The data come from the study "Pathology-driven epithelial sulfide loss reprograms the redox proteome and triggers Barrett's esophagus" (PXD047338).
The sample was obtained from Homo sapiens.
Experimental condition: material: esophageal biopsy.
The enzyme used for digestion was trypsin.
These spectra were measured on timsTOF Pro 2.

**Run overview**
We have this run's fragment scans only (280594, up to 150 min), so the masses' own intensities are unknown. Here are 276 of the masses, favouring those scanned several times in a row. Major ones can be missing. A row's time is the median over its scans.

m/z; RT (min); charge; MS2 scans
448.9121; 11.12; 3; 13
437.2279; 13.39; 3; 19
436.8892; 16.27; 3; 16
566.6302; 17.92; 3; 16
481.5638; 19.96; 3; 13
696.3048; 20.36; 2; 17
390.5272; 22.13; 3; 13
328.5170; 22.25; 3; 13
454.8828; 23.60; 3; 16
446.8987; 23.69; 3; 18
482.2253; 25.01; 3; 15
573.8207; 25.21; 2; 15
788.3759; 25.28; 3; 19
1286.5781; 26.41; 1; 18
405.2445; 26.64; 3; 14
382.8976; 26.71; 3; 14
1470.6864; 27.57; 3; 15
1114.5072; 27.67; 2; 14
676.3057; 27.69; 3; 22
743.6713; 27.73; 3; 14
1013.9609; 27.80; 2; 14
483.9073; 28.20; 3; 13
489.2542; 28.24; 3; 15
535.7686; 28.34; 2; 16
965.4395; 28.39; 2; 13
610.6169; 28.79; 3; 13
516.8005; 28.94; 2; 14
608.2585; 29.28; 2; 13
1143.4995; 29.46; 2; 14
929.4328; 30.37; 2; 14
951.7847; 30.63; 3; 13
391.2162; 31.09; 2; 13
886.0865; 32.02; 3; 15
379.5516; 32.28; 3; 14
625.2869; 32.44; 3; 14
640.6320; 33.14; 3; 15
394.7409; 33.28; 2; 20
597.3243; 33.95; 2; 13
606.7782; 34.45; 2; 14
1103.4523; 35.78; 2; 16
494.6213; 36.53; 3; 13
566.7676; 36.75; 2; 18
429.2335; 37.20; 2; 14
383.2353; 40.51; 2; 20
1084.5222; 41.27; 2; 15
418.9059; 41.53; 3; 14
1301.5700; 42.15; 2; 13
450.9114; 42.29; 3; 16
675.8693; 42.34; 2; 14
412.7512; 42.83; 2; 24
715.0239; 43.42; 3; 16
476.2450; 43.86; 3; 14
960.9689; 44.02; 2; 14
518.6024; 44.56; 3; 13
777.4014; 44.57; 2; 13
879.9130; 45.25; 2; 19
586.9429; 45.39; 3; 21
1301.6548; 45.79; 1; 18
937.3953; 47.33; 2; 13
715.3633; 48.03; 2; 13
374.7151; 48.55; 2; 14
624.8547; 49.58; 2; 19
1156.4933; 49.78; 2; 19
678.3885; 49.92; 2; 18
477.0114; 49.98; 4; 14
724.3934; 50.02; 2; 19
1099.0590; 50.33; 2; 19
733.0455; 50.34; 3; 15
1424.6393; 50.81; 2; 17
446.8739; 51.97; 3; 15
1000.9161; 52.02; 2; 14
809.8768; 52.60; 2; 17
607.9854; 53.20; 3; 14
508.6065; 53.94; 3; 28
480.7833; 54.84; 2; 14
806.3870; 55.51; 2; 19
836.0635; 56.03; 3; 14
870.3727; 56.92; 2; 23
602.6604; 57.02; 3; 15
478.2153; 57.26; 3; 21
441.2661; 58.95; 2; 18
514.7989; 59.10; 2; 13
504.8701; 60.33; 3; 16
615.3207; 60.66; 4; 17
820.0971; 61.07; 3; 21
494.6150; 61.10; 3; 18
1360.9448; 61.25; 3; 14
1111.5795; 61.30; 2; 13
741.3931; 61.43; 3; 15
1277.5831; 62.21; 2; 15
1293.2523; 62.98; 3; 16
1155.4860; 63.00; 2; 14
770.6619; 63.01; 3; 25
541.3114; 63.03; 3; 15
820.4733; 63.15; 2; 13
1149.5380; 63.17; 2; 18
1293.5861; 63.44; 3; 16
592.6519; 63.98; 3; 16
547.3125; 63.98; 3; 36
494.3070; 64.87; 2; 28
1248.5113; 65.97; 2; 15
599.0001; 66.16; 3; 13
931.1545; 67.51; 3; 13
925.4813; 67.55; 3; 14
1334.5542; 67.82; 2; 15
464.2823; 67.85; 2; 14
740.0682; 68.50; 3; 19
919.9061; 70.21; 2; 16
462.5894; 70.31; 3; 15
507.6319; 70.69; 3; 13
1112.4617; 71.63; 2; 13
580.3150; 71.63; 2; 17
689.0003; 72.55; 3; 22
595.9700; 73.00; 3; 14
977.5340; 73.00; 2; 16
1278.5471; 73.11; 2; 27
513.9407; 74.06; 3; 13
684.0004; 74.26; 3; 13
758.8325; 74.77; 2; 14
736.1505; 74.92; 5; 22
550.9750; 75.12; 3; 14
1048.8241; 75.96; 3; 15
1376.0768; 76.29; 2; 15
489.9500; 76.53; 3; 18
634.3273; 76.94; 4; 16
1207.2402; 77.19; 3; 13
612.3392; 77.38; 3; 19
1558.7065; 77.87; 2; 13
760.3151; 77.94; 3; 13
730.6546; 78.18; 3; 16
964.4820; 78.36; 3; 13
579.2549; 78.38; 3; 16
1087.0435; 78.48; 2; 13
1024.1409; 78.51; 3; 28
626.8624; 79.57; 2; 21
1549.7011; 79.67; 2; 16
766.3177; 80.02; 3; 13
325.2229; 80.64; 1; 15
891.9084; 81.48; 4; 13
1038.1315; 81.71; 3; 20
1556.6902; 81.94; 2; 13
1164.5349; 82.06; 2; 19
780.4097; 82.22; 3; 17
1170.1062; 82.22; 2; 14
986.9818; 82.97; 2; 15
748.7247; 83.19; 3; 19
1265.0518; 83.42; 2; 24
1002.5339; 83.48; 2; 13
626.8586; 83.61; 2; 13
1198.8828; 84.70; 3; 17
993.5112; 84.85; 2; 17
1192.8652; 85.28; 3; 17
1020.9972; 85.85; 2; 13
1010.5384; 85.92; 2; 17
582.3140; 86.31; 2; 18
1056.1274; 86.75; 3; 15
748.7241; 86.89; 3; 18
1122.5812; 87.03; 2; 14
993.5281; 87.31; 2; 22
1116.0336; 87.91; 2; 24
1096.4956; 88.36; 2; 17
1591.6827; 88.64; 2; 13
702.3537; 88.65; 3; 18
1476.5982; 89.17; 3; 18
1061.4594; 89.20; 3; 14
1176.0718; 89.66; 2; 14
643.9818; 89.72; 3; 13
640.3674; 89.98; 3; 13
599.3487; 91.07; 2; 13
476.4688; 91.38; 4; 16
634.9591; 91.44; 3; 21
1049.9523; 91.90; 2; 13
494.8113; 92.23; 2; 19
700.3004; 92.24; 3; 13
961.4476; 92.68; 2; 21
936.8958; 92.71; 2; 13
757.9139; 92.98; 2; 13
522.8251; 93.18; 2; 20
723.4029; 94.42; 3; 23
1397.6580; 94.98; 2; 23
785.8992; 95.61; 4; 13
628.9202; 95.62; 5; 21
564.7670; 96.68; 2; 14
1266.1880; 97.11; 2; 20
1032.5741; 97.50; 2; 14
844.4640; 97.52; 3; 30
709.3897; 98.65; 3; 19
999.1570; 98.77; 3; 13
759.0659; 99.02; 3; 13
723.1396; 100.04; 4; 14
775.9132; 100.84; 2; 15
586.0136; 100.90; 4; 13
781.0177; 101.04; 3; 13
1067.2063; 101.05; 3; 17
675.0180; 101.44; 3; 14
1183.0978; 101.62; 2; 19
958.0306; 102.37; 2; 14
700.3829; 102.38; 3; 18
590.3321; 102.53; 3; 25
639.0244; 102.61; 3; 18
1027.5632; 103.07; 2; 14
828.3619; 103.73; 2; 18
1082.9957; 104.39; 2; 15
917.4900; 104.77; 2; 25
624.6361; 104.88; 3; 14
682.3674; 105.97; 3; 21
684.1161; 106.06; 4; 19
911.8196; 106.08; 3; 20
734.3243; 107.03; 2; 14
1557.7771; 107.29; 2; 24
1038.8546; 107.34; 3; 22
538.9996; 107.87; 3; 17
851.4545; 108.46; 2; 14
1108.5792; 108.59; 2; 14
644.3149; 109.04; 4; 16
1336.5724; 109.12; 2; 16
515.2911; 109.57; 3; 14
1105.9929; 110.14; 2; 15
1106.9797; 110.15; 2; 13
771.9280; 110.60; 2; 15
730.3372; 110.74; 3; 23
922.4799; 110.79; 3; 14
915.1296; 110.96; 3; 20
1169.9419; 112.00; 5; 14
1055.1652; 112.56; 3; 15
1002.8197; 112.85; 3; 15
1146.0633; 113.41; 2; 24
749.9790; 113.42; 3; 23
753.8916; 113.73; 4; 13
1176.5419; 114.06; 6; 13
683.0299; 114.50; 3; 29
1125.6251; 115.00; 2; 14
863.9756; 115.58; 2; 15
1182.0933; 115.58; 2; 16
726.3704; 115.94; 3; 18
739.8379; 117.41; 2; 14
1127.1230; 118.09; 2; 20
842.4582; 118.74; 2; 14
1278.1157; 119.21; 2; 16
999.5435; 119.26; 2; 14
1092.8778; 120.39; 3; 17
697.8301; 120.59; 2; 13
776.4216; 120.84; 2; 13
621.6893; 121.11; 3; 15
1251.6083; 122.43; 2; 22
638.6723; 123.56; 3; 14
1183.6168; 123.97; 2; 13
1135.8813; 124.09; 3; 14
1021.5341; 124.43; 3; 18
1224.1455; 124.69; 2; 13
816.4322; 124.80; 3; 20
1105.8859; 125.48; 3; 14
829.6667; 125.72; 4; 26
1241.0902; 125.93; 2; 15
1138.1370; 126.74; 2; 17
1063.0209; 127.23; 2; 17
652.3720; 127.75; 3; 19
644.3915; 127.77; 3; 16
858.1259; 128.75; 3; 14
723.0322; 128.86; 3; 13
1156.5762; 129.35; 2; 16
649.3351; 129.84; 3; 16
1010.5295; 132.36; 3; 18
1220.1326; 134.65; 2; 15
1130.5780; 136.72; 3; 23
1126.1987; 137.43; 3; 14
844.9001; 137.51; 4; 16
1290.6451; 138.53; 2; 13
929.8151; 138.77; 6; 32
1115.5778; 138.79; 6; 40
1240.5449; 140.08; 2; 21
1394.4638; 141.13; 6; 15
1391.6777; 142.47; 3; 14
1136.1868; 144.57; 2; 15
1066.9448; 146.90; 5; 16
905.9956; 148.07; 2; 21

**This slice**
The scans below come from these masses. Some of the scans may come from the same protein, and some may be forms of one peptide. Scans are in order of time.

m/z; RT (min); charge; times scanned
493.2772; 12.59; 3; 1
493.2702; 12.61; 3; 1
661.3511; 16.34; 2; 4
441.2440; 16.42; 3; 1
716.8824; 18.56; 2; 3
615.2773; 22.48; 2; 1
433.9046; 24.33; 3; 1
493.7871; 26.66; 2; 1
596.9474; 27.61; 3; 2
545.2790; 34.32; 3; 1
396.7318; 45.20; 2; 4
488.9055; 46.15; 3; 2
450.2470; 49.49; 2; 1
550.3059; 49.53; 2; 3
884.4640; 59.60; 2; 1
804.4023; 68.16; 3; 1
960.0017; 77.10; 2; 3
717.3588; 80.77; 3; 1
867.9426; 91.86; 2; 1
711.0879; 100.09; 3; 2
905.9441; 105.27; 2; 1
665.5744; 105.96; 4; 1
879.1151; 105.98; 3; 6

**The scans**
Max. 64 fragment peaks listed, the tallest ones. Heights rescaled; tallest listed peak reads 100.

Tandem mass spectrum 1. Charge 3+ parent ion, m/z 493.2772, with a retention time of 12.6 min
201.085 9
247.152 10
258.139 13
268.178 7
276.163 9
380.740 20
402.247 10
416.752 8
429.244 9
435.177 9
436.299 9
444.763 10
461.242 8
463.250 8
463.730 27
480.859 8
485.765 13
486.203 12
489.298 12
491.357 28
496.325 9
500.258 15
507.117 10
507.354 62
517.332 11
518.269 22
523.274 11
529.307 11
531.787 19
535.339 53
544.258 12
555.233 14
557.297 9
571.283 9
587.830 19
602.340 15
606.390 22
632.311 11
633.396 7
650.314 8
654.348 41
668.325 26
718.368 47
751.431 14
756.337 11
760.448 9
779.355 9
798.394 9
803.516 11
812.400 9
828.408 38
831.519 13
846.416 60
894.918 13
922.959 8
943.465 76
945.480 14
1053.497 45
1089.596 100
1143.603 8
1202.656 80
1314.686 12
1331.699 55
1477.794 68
Putative peptide: RLKHPQAEEIEK - 0.99
Labelled peaks: internal AE 201.09, y_2-H2O 258.14, b_4++ 268.18, b_6++ 380.74, y_8-NH3++ 463.73, b_4-H2O 517.33, y_4 518.27, b_4 535.34, internal PQAEEI 668.33, y_6 718.37, b_6 760.45, y_7-H2O 828.41, y_7 846.42, y_8 943.47, b_9 1089.60, b_10 1202.66, b_11-NH3 1314.69, b_11 1331.70

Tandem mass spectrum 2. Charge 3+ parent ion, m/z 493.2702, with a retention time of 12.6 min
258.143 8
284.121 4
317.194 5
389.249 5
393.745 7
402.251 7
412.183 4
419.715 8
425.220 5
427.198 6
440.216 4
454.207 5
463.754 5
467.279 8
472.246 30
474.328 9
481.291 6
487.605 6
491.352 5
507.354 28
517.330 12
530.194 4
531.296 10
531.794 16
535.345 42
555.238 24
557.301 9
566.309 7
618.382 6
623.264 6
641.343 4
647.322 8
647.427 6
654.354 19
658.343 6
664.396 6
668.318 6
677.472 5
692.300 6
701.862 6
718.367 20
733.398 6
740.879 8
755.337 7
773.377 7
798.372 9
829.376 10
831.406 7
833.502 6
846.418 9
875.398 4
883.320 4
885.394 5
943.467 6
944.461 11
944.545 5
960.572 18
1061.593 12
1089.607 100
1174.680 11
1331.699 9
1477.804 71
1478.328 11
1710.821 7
Same precursor as scan 1 and at about the same time. Recurring here: scan 1's b_4, b_11, y_6, y_7 and y_8.
Putative peptide: RLKHPQAEEIEK - 0.90
Labelled peaks: y_2-H2O 258.14, y_8++ 472.25, precursor-NH3+++ 487.61, a_4 507.35, b_4-H2O 517.33, b_4 535.35, internal PQAEE 555.24, y_5 647.32, y_6 718.37, y_7 846.42, y_8 943.47, b_11 1331.70, precursor 1477.80

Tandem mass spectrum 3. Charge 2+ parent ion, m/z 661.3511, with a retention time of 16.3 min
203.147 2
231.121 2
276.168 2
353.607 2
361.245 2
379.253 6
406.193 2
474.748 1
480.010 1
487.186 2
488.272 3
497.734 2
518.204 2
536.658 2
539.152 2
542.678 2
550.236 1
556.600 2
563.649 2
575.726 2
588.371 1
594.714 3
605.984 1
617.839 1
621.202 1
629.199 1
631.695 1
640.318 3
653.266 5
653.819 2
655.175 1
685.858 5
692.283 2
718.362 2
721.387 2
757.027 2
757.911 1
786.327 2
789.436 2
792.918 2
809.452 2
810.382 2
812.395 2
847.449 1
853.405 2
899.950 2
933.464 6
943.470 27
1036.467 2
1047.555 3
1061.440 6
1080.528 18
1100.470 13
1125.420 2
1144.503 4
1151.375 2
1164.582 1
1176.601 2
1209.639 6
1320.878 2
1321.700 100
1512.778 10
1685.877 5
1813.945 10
Relative to scan 1, the neutral mass is about 156.12 Da lighter. Recurring here: scan 1's y_6 and y_8. Moved by the same mass: that scan's b_9 to 933.46 (b_8 here).
Putative peptide: LKHPQAEEIEK - 0.90
Labelled peaks: y_6 718.36, b_8 933.46, y_8 943.47, y_9 1080.53

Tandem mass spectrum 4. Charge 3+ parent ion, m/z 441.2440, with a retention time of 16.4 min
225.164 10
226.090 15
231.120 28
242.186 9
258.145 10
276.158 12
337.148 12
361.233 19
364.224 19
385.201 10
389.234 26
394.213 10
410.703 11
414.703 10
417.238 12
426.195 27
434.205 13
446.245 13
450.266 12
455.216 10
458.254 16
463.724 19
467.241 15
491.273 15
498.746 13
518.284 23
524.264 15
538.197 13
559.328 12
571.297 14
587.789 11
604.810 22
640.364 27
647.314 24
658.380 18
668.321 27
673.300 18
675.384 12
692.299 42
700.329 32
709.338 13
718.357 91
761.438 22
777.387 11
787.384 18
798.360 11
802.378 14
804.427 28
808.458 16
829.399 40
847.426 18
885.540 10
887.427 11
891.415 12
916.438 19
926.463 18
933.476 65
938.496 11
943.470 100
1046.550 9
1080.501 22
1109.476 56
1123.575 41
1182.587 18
Same neutral mass as scan 3, in a different charge state and at about the same time. Recurring here: that scan's b_8, y_6 and y_8.
Putative peptide: LKHPQAEEIEK - 0.99
Labelled peaks: b_2-NH3 225.16, b_2 242.19, y_2-H2O 258.15, y_2 276.16, b_3-H2O 361.23, y_3 389.23, b_7-NH3++ 394.21, y_7-H2O++ 414.70, internal PQAE 426.20, y_8-NH3++ 463.72, b_8++ 467.24, internal KHPQ 491.27, y_4 518.28, y_10++ 604.81, y_5 647.31, b_6-NH3 658.38, internal PQAEEI 668.32, b_6 675.38, y_6 718.36, b_7 804.43, y_7-NH3 829.40, b_8-NH3 916.44, y_8-NH3 926.46, b_8 933.48, y_8 943.47, b_9 1046.55

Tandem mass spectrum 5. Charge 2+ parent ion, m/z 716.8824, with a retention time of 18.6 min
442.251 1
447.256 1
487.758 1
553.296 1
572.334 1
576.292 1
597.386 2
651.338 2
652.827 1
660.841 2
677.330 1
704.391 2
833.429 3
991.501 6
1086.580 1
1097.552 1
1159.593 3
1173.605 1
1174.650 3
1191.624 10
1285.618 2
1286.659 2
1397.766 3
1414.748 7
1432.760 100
Putative peptide: LQSLGTEKETAQK - 0.99
Labelled peaks: y_4 447.26, y_5 576.29, y_12-H2O++ 651.34, y_6 704.39, y_7 833.43, y_9 991.50, y_10-H2O 1086.58, y_11-H2O 1173.61, y_11 1191.62, b_12 1286.66, precursor 1432.76

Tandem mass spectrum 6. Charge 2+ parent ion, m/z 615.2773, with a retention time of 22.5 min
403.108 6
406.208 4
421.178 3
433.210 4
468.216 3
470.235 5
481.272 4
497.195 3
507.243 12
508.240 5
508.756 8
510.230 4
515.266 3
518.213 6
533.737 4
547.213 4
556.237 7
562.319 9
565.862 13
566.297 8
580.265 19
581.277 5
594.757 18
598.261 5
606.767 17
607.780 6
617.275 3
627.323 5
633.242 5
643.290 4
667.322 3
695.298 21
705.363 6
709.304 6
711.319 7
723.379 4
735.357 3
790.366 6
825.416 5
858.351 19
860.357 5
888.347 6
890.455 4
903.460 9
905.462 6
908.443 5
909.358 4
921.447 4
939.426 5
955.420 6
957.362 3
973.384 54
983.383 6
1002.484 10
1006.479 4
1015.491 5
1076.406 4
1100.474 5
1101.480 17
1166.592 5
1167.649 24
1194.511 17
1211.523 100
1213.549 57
Putative peptide: QKDYDFEER - 0.99
Labelled peaks: y_6-NH3++ 421.18, y_3 433.21, b_4-NH3 518.21, y_4 580.27, precursor-NH3++ 606.77, b_5-NH3 633.24, y_5 695.30, y_6 858.35, b_7-NH3 909.36, y_7 973.38, y_8 1101.48

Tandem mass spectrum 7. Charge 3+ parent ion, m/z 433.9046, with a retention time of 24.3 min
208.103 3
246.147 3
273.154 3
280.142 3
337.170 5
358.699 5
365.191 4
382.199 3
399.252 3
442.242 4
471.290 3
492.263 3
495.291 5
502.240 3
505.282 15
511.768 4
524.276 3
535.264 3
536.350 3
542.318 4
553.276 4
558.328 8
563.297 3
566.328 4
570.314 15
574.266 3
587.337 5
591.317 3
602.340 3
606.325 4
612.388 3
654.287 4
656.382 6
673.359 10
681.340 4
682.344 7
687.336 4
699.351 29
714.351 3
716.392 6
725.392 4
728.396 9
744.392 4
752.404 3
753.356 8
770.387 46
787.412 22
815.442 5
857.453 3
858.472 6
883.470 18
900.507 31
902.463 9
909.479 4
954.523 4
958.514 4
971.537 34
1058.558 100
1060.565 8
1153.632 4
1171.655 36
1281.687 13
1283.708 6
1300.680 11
Putative peptide: QLSALAEQQRR - 0.99
Labelled peaks: y_5++ 358.70, y_7-NH3++ 442.24, b_5-H2O 495.29, b_10++ 563.30, b_6-H2O 566.33, y_4-NH3 570.31, y_4 587.34, y_5-NH3 699.35, y_5 716.39, y_6-NH3 770.39, y_6 787.41, y_7-NH3 883.47, y_7 900.51, y_8-NH3 954.52, y_8 971.54, y_9 1058.56, y_10-H2O 1153.63, y_10 1171.66

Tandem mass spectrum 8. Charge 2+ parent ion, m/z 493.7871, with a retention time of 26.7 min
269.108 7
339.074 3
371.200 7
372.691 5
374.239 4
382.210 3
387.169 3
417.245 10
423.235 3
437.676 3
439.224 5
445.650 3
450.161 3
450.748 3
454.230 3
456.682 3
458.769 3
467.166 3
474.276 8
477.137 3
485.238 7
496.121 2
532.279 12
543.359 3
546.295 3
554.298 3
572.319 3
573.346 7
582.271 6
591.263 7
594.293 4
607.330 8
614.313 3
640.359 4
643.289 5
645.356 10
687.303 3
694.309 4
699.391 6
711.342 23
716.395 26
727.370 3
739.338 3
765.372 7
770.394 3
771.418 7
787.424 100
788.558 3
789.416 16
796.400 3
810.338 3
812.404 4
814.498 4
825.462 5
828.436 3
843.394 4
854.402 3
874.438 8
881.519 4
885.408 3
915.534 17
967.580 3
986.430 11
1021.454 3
Putative peptide: AKAALDLER - 0.99
Labelled peaks: y_3 417.25, y_4 532.28, y_5 645.36, y_6 716.40, y_7-NH3 770.39, y_7 787.42, y_8 915.53

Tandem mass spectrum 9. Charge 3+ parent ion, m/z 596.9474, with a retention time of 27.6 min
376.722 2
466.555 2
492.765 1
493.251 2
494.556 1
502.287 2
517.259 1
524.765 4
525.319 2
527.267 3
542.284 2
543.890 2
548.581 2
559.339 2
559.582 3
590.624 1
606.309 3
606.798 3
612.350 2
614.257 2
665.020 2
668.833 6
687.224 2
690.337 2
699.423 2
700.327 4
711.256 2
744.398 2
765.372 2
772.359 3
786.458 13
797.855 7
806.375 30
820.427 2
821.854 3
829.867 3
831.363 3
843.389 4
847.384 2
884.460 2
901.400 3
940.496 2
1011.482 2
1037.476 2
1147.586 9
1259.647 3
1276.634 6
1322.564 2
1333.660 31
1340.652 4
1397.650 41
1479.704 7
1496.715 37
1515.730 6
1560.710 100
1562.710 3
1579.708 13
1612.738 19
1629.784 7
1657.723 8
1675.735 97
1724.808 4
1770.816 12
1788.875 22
Putative peptide: IDYGEYM[+15.9949]DKNNVRR - 0.99
Labelled peaks: y_11+++ 466.56, y_8-CH4SO++ 492.77, y_8++ 524.77, y_6 786.46, y_13-NH3++ 829.87, y_7-NH3 884.46, y_9-CH4SO 1147.59, y_10-CH4SO 1276.63, y_11 1397.65, y_12-CH4SO 1496.72, y_12 1560.71, y_13-H2O 1657.72, y_13 1675.74

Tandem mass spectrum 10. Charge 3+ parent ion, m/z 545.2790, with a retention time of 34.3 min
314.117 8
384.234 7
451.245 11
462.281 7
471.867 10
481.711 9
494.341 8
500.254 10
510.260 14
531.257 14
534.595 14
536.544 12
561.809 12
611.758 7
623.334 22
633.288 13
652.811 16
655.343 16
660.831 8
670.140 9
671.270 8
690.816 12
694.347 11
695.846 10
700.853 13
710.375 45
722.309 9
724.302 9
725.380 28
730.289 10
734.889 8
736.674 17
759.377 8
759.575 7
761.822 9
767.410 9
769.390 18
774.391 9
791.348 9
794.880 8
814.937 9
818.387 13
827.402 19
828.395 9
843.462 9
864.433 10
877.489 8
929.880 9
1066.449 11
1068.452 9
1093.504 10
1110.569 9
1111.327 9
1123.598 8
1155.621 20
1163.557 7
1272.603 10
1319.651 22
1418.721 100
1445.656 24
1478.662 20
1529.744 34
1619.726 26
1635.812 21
Putative peptide: SQVRPSDGPSQ[+0.9840]IAYK - 0.90
Labelled peaks: internal QVR 384.23, y_5 623.33, b_6 655.34, y_13-H2O++ 700.85, y_6 710.38, b_8 827.40, y_8 864.43, y_11 1163.56, y_12 1319.65, y_13 1418.72, y_14-NH3 1529.74

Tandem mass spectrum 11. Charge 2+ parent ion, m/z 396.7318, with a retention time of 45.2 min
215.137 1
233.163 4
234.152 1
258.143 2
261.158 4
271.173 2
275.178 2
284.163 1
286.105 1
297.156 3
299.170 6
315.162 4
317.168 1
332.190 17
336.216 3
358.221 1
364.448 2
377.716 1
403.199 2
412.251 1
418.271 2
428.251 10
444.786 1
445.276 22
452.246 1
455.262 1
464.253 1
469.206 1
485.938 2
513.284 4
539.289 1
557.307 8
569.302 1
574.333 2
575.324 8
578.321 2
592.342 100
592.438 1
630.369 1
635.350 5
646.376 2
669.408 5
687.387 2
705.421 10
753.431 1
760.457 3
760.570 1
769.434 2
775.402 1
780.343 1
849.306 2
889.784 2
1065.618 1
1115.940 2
Putative peptide: SLFLGQK - 0.85
Labelled peaks: internal LF-CO 233.16, y_2-NH3 258.14, internal LF 261.16, internal LGQ 299.17, y_3-NH3 315.16, y_3 332.19, y_4-NH3 428.25, y_4 445.28, y_5-NH3 575.32, y_5 592.34, y_6 705.42

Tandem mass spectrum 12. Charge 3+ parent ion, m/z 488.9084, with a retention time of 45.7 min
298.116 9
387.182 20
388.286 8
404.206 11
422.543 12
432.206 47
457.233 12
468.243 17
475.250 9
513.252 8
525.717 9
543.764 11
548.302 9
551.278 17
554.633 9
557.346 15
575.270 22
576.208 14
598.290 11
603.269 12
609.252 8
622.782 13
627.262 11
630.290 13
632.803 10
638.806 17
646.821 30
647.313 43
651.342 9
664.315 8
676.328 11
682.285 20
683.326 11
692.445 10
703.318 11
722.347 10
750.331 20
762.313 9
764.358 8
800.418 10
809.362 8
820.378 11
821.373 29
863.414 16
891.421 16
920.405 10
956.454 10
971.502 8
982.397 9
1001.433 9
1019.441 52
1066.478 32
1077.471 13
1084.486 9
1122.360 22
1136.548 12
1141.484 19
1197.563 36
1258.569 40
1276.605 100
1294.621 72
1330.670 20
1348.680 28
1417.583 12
Putative peptide: VAPLQESIQAQEK with an aluminium ion in place of three protons (+23.958 Da) (unlocalised) - 0.90
Labelled peaks: y_3-NH3 387.18, y_3 404.21, y_4-H2O 457.23, y_4 475.25, y_11-H2O++ 638.81, y_12++ 683.33, y_9-H2O 1066.48, y_9 1084.49, y_10 1197.56, y_11-H2O 1276.61, y_11 1294.62

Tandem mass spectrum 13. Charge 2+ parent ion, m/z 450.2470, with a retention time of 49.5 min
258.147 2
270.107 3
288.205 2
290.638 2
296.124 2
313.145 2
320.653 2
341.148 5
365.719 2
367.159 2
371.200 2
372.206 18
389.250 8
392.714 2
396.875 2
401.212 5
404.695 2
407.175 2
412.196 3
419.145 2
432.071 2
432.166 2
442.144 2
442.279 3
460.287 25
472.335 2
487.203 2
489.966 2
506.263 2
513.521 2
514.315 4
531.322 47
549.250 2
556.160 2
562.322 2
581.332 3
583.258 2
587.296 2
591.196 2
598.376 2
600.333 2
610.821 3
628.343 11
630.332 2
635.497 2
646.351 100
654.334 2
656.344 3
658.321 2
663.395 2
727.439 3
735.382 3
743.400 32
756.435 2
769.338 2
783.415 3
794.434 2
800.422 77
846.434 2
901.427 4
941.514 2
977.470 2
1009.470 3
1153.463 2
Putative peptide: VGPDAATIR - 0.99
Labelled peaks: internal GPD 270.11, y_2 288.21, y_7++ 372.21, y_3 389.25, y_4-H2O 442.28, y_4 460.29, y_5 531.32, y_6-H2O 628.34, y_6 646.35, y_7 743.40, y_8 800.42

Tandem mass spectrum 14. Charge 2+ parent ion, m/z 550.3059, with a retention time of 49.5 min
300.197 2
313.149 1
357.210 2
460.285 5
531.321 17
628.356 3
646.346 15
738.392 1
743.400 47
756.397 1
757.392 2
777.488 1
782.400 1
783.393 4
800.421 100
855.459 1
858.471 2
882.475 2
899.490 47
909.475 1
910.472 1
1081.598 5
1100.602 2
Compared with scan 13, this peptide measures about 200.12 Da heavier. The peaks in common include that scan's y_4, y_5, y_6, y_7 and y_8.
Putative peptide: SLVGPDAATIR - 0.99
Labelled peaks: b_4 357.21, y_4 460.29, y_5 531.32, y_6 646.35, y_7 743.40, y_8-NH3 783.39, y_8 800.42, y_9 899.49

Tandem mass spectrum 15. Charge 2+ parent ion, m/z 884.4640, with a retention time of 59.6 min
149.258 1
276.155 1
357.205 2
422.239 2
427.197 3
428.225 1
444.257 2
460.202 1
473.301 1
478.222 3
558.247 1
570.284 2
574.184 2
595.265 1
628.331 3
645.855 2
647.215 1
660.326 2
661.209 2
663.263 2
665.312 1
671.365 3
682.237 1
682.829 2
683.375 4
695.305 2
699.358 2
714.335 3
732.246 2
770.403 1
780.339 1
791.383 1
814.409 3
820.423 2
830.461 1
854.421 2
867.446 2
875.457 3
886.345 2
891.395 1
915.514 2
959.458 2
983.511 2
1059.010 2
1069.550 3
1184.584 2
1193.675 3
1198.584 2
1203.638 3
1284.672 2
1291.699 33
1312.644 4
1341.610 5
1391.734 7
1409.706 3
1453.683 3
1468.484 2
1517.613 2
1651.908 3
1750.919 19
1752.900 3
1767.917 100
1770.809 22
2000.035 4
Putative peptide: EKVVQDAALTYQQFK - 0.90
Labelled peaks: b_3 357.21, y_3 422.24, a_6 671.37, b_6 699.36, b_7 770.40, y_6 814.41, precursor-H2O++ 875.46, y_9 1069.55, y_10 1184.58, y_11 1312.64, precursor 1767.92

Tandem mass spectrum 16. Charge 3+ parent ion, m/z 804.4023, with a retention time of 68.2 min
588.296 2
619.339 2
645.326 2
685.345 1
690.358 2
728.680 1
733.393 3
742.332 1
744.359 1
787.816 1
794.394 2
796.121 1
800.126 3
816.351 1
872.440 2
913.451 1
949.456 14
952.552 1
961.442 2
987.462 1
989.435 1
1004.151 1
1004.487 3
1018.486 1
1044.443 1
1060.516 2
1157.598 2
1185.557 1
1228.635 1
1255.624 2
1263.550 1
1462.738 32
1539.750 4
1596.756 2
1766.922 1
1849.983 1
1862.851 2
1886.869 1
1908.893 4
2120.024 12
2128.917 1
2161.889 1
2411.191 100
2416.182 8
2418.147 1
Putative peptide: YKLVDNTDPHAWVVQGPGGETK - 0.90
Labelled peaks: y_6 588.30, b_5 619.34, y_7 645.33, b_6 733.39, y_9 872.44, b_8 949.46, y_20++ 1060.52, y_11 1157.60, y_12 1228.64, y_14 1462.74, b_13 1539.75, y_20 2120.02, precursor 2411.19

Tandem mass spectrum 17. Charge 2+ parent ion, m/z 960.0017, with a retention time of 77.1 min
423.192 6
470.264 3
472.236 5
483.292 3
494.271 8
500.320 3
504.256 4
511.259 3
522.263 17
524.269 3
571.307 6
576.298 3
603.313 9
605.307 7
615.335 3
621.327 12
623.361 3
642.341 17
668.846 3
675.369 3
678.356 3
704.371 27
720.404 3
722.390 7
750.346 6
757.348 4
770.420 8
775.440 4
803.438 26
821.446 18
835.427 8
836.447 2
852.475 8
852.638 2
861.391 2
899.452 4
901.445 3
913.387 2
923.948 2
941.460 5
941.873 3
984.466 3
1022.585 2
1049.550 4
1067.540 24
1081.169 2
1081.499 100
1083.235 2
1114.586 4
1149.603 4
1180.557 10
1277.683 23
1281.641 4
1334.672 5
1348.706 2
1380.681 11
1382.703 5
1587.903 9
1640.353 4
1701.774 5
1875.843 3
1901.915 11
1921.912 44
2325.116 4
Putative peptide: TLVQEAPIPAEPGALQER - 0.55
Labelled peaks: b_5 571.31, b_6 642.34, y_7 770.42, b_8 852.48, y_8 899.45, y_10-H2O 1049.55, y_10 1067.54, b_11 1149.60, y_12 1277.68, y_13 1348.71

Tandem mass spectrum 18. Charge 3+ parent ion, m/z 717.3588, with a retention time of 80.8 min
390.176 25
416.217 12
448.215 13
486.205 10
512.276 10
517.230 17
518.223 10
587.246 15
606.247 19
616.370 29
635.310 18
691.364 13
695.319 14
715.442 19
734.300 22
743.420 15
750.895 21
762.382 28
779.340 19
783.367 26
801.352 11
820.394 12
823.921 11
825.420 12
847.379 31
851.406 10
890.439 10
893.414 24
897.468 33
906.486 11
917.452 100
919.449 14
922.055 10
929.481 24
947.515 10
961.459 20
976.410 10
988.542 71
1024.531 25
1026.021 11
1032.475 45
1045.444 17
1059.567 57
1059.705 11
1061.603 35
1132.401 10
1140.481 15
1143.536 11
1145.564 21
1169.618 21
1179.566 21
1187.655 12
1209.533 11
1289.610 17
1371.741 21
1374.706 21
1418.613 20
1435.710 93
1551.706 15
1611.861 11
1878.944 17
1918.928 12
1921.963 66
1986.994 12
Putative peptide: VEQM[+15.9949]FQILLDPEEKGTEK - 0.99
Labelled peaks: y_4-H2O 416.22, b_4-H2O 486.21, y_6 691.36, b_6 779.34, y_7 820.39, y_14++ 823.92, y_15++ 897.47, y_8 917.45, y_17++ 1026.02, y_9 1032.48, y_10 1145.56, b_10-CH4SO 1169.62, y_12 1371.74, y_16 1921.96, y_17-CH4SO 1986.99

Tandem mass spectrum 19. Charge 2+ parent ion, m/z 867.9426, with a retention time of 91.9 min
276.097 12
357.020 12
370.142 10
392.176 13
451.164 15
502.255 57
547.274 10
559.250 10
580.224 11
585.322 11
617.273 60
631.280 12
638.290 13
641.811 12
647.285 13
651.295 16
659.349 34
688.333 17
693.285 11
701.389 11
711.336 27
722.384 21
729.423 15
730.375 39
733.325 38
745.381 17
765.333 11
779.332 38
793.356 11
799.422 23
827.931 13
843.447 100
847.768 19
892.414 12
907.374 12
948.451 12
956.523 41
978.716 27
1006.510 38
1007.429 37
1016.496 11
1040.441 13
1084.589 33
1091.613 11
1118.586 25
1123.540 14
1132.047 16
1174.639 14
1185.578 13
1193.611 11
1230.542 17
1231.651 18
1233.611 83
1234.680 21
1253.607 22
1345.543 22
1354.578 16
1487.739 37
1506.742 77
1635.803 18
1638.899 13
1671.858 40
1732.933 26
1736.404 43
Putative peptide: VEQM[+15.9949]FQILLDPEEK - 0.90
Labelled peaks: y_4 502.26, y_5 617.27, y_6 730.38, b_6 779.33, y_7 843.45, b_7 892.41, y_8 956.52, y_9 1084.59, b_9 1118.59, y_10 1231.65, b_10 1233.61, y_12 1506.74, y_13 1635.80

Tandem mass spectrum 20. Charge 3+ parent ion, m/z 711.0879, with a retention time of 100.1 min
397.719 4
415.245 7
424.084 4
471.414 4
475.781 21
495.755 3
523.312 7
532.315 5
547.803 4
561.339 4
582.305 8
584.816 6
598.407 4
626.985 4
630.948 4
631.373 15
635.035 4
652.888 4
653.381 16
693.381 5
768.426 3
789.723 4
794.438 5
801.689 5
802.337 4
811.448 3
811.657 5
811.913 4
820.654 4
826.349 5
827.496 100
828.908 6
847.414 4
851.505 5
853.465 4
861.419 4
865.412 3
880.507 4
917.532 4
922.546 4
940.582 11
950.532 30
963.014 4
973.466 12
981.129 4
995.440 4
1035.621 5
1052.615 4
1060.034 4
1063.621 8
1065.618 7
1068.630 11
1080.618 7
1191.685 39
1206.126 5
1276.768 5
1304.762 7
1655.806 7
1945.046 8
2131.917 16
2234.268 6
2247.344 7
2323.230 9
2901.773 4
Putative peptide: LSTRPVGPAALQLPVALNSVK - 0.90
Labelled peaks: b_10++ 475.78, b_11-H2O++ 523.31, b_11++ 532.32, y_6 631.37, b_13++ 652.89, y_8 827.50, a_10 922.55, y_9 940.58, b_10 950.53, a_11 1035.62, b_11 1063.62, y_10 1068.63, b_12 1191.69, a_13 1276.77, b_13 1304.76

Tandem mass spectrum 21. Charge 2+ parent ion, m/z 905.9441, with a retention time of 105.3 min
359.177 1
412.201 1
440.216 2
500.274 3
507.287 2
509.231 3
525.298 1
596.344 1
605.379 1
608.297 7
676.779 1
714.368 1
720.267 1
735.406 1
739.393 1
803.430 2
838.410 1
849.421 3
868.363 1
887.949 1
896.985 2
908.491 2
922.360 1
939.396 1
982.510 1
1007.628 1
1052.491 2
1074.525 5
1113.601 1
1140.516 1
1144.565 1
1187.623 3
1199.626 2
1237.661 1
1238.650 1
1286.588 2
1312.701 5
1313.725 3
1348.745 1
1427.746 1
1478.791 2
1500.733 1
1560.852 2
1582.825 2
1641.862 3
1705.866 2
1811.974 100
Putative peptide: NPVTIFSLATNEM[+15.9949]W[+15.9949]R - 0.35
Labelled peaks: b_5-H2O 507.29, b_5 525.30, y_6 868.36, y_7-NH3 922.36, y_7 939.40, y_8 1052.49, y_10 1286.59, y_12 1500.73

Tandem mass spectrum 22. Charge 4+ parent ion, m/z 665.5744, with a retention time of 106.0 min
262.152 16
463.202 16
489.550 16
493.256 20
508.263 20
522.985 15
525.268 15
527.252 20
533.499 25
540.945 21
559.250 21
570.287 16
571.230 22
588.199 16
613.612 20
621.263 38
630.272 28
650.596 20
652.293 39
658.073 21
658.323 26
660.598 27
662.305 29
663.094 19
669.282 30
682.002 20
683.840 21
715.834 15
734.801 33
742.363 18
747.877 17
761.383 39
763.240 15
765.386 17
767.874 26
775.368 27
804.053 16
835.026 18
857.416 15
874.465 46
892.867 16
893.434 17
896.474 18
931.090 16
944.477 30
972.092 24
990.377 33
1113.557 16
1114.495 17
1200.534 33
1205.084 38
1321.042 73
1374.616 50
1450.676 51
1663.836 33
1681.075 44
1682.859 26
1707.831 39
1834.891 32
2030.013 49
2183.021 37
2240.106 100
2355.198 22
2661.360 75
Putative peptide: YSPAPGGPPGAPTELLQQLEAEEKR, carrying an aluminium ion in place of three protons (+23.958 Da) at an undetermined site - 0.40
Labelled peaks: y_8-NH3++ 493.26, y_6 761.38, y_7 874.47, y_9-NH3 1113.56, y_23++ 1205.08, y_14 1707.83, y_18 2030.01

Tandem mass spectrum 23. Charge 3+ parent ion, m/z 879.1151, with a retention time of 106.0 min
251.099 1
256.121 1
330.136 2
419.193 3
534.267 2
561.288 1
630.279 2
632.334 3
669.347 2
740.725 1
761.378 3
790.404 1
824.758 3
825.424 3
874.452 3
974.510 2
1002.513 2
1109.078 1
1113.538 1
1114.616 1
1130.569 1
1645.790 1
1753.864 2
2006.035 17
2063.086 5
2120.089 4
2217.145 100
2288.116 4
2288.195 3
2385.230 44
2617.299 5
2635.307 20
Putative peptide: YSPAPGGPPGAPTELLQQLEAEEKR - 0.99
Labelled peaks: b_2 251.10, b_4 419.19, y_4 561.29, b_7 630.28, y_5 632.33, y_6 761.38, y_24+++ 824.76, y_7 874.45, y_8 1002.51, y_21++ 1109.08, y_9-NH3 1113.54, y_9 1130.57, y_18 2006.04, y_19 2063.09, y_20 2120.09, y_21 2217.15, y_22 2288.20, y_23 2385.23

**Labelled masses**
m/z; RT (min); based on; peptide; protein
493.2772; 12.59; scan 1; RLKHPQAEEIEK; EVPL
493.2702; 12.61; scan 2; RLKHPQAEEIEK; EVPL
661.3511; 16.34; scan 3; LKHPQAEEIEK; EVPL
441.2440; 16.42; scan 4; LKHPQAEEIEK; EVPL
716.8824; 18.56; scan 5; LQSLGTEKETAQK; EVPL
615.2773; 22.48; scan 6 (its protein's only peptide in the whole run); QKDYDFEER; ZMAT2 (rests on one peptide)
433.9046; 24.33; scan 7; QLSALAEQQRR; EVPL (or a close relative)
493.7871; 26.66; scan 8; AKAALDLER; EVPL
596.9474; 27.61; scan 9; IDYGEYM[+15.9949]DKNNVRR; SSBP1
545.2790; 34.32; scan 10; SQVRPSDGPSQ[+0.9840]IAYK; EVPL
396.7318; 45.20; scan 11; SLFLGQK; -
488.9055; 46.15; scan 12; VAPLQESIQAQEK, carrying an aluminium ion in place of three protons (+23.958 Da) at an undetermined site; EVPL
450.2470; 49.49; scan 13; VGPDAATIR; EVPL
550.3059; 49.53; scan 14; SLVGPDAATIR; EVPL
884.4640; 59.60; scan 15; EKVVQDAALTYQQFK; EVPL
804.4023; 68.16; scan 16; YKLVDNTDPHAWVVQGPGGETK; EVPL
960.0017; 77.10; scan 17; TLVQEAPIPAEPGALQER (uncertain); EVPL, if the peptide is right
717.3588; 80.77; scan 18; VEQM[+15.9949]FQILLDPEEKGTEK; UNC45A
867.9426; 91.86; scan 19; VEQM[+15.9949]FQILLDPEEK; UNC45A
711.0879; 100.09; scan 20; LSTRPVGPAALQLPVALNSVK; EVPL
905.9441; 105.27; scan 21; NPVTIFSLATNEM[+15.9949]W[+15.9949]R (only a guess); SSBP1, if the peptide is right
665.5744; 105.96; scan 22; YSPAPGGPPGAPTELLQQLEAEEKR with an aluminium ion in place of three protons (+23.958 Da) (unlocalised) (only a guess); EVPL, if the peptide is right
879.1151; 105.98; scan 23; YSPAPGGPPGAPTELLQQLEAEEKR; EVPL

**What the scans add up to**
- Scans 1, 2, 3, 4, 5, 7, 8, 10, 12, 13, 14, 15, 16, 20 and 23: 13 peptides of Envoplakin (EVPL, Q92817). These scans cover residues 106-117, 198-208, 238-248, 360-384, 437-458, 576-588, 594-614, 631-639, 742-756, 772-786 and 846-858 of its 2033 residues. 1 of the peptides could also come from a close relative. Scans 17 and 22 may belong here too.
- Scans 18 and 19: 2 peptides of Protein unc-45 homolog A (UNC45A, Q9H3U1). These scans cover residues 153-170 of its 944 residues.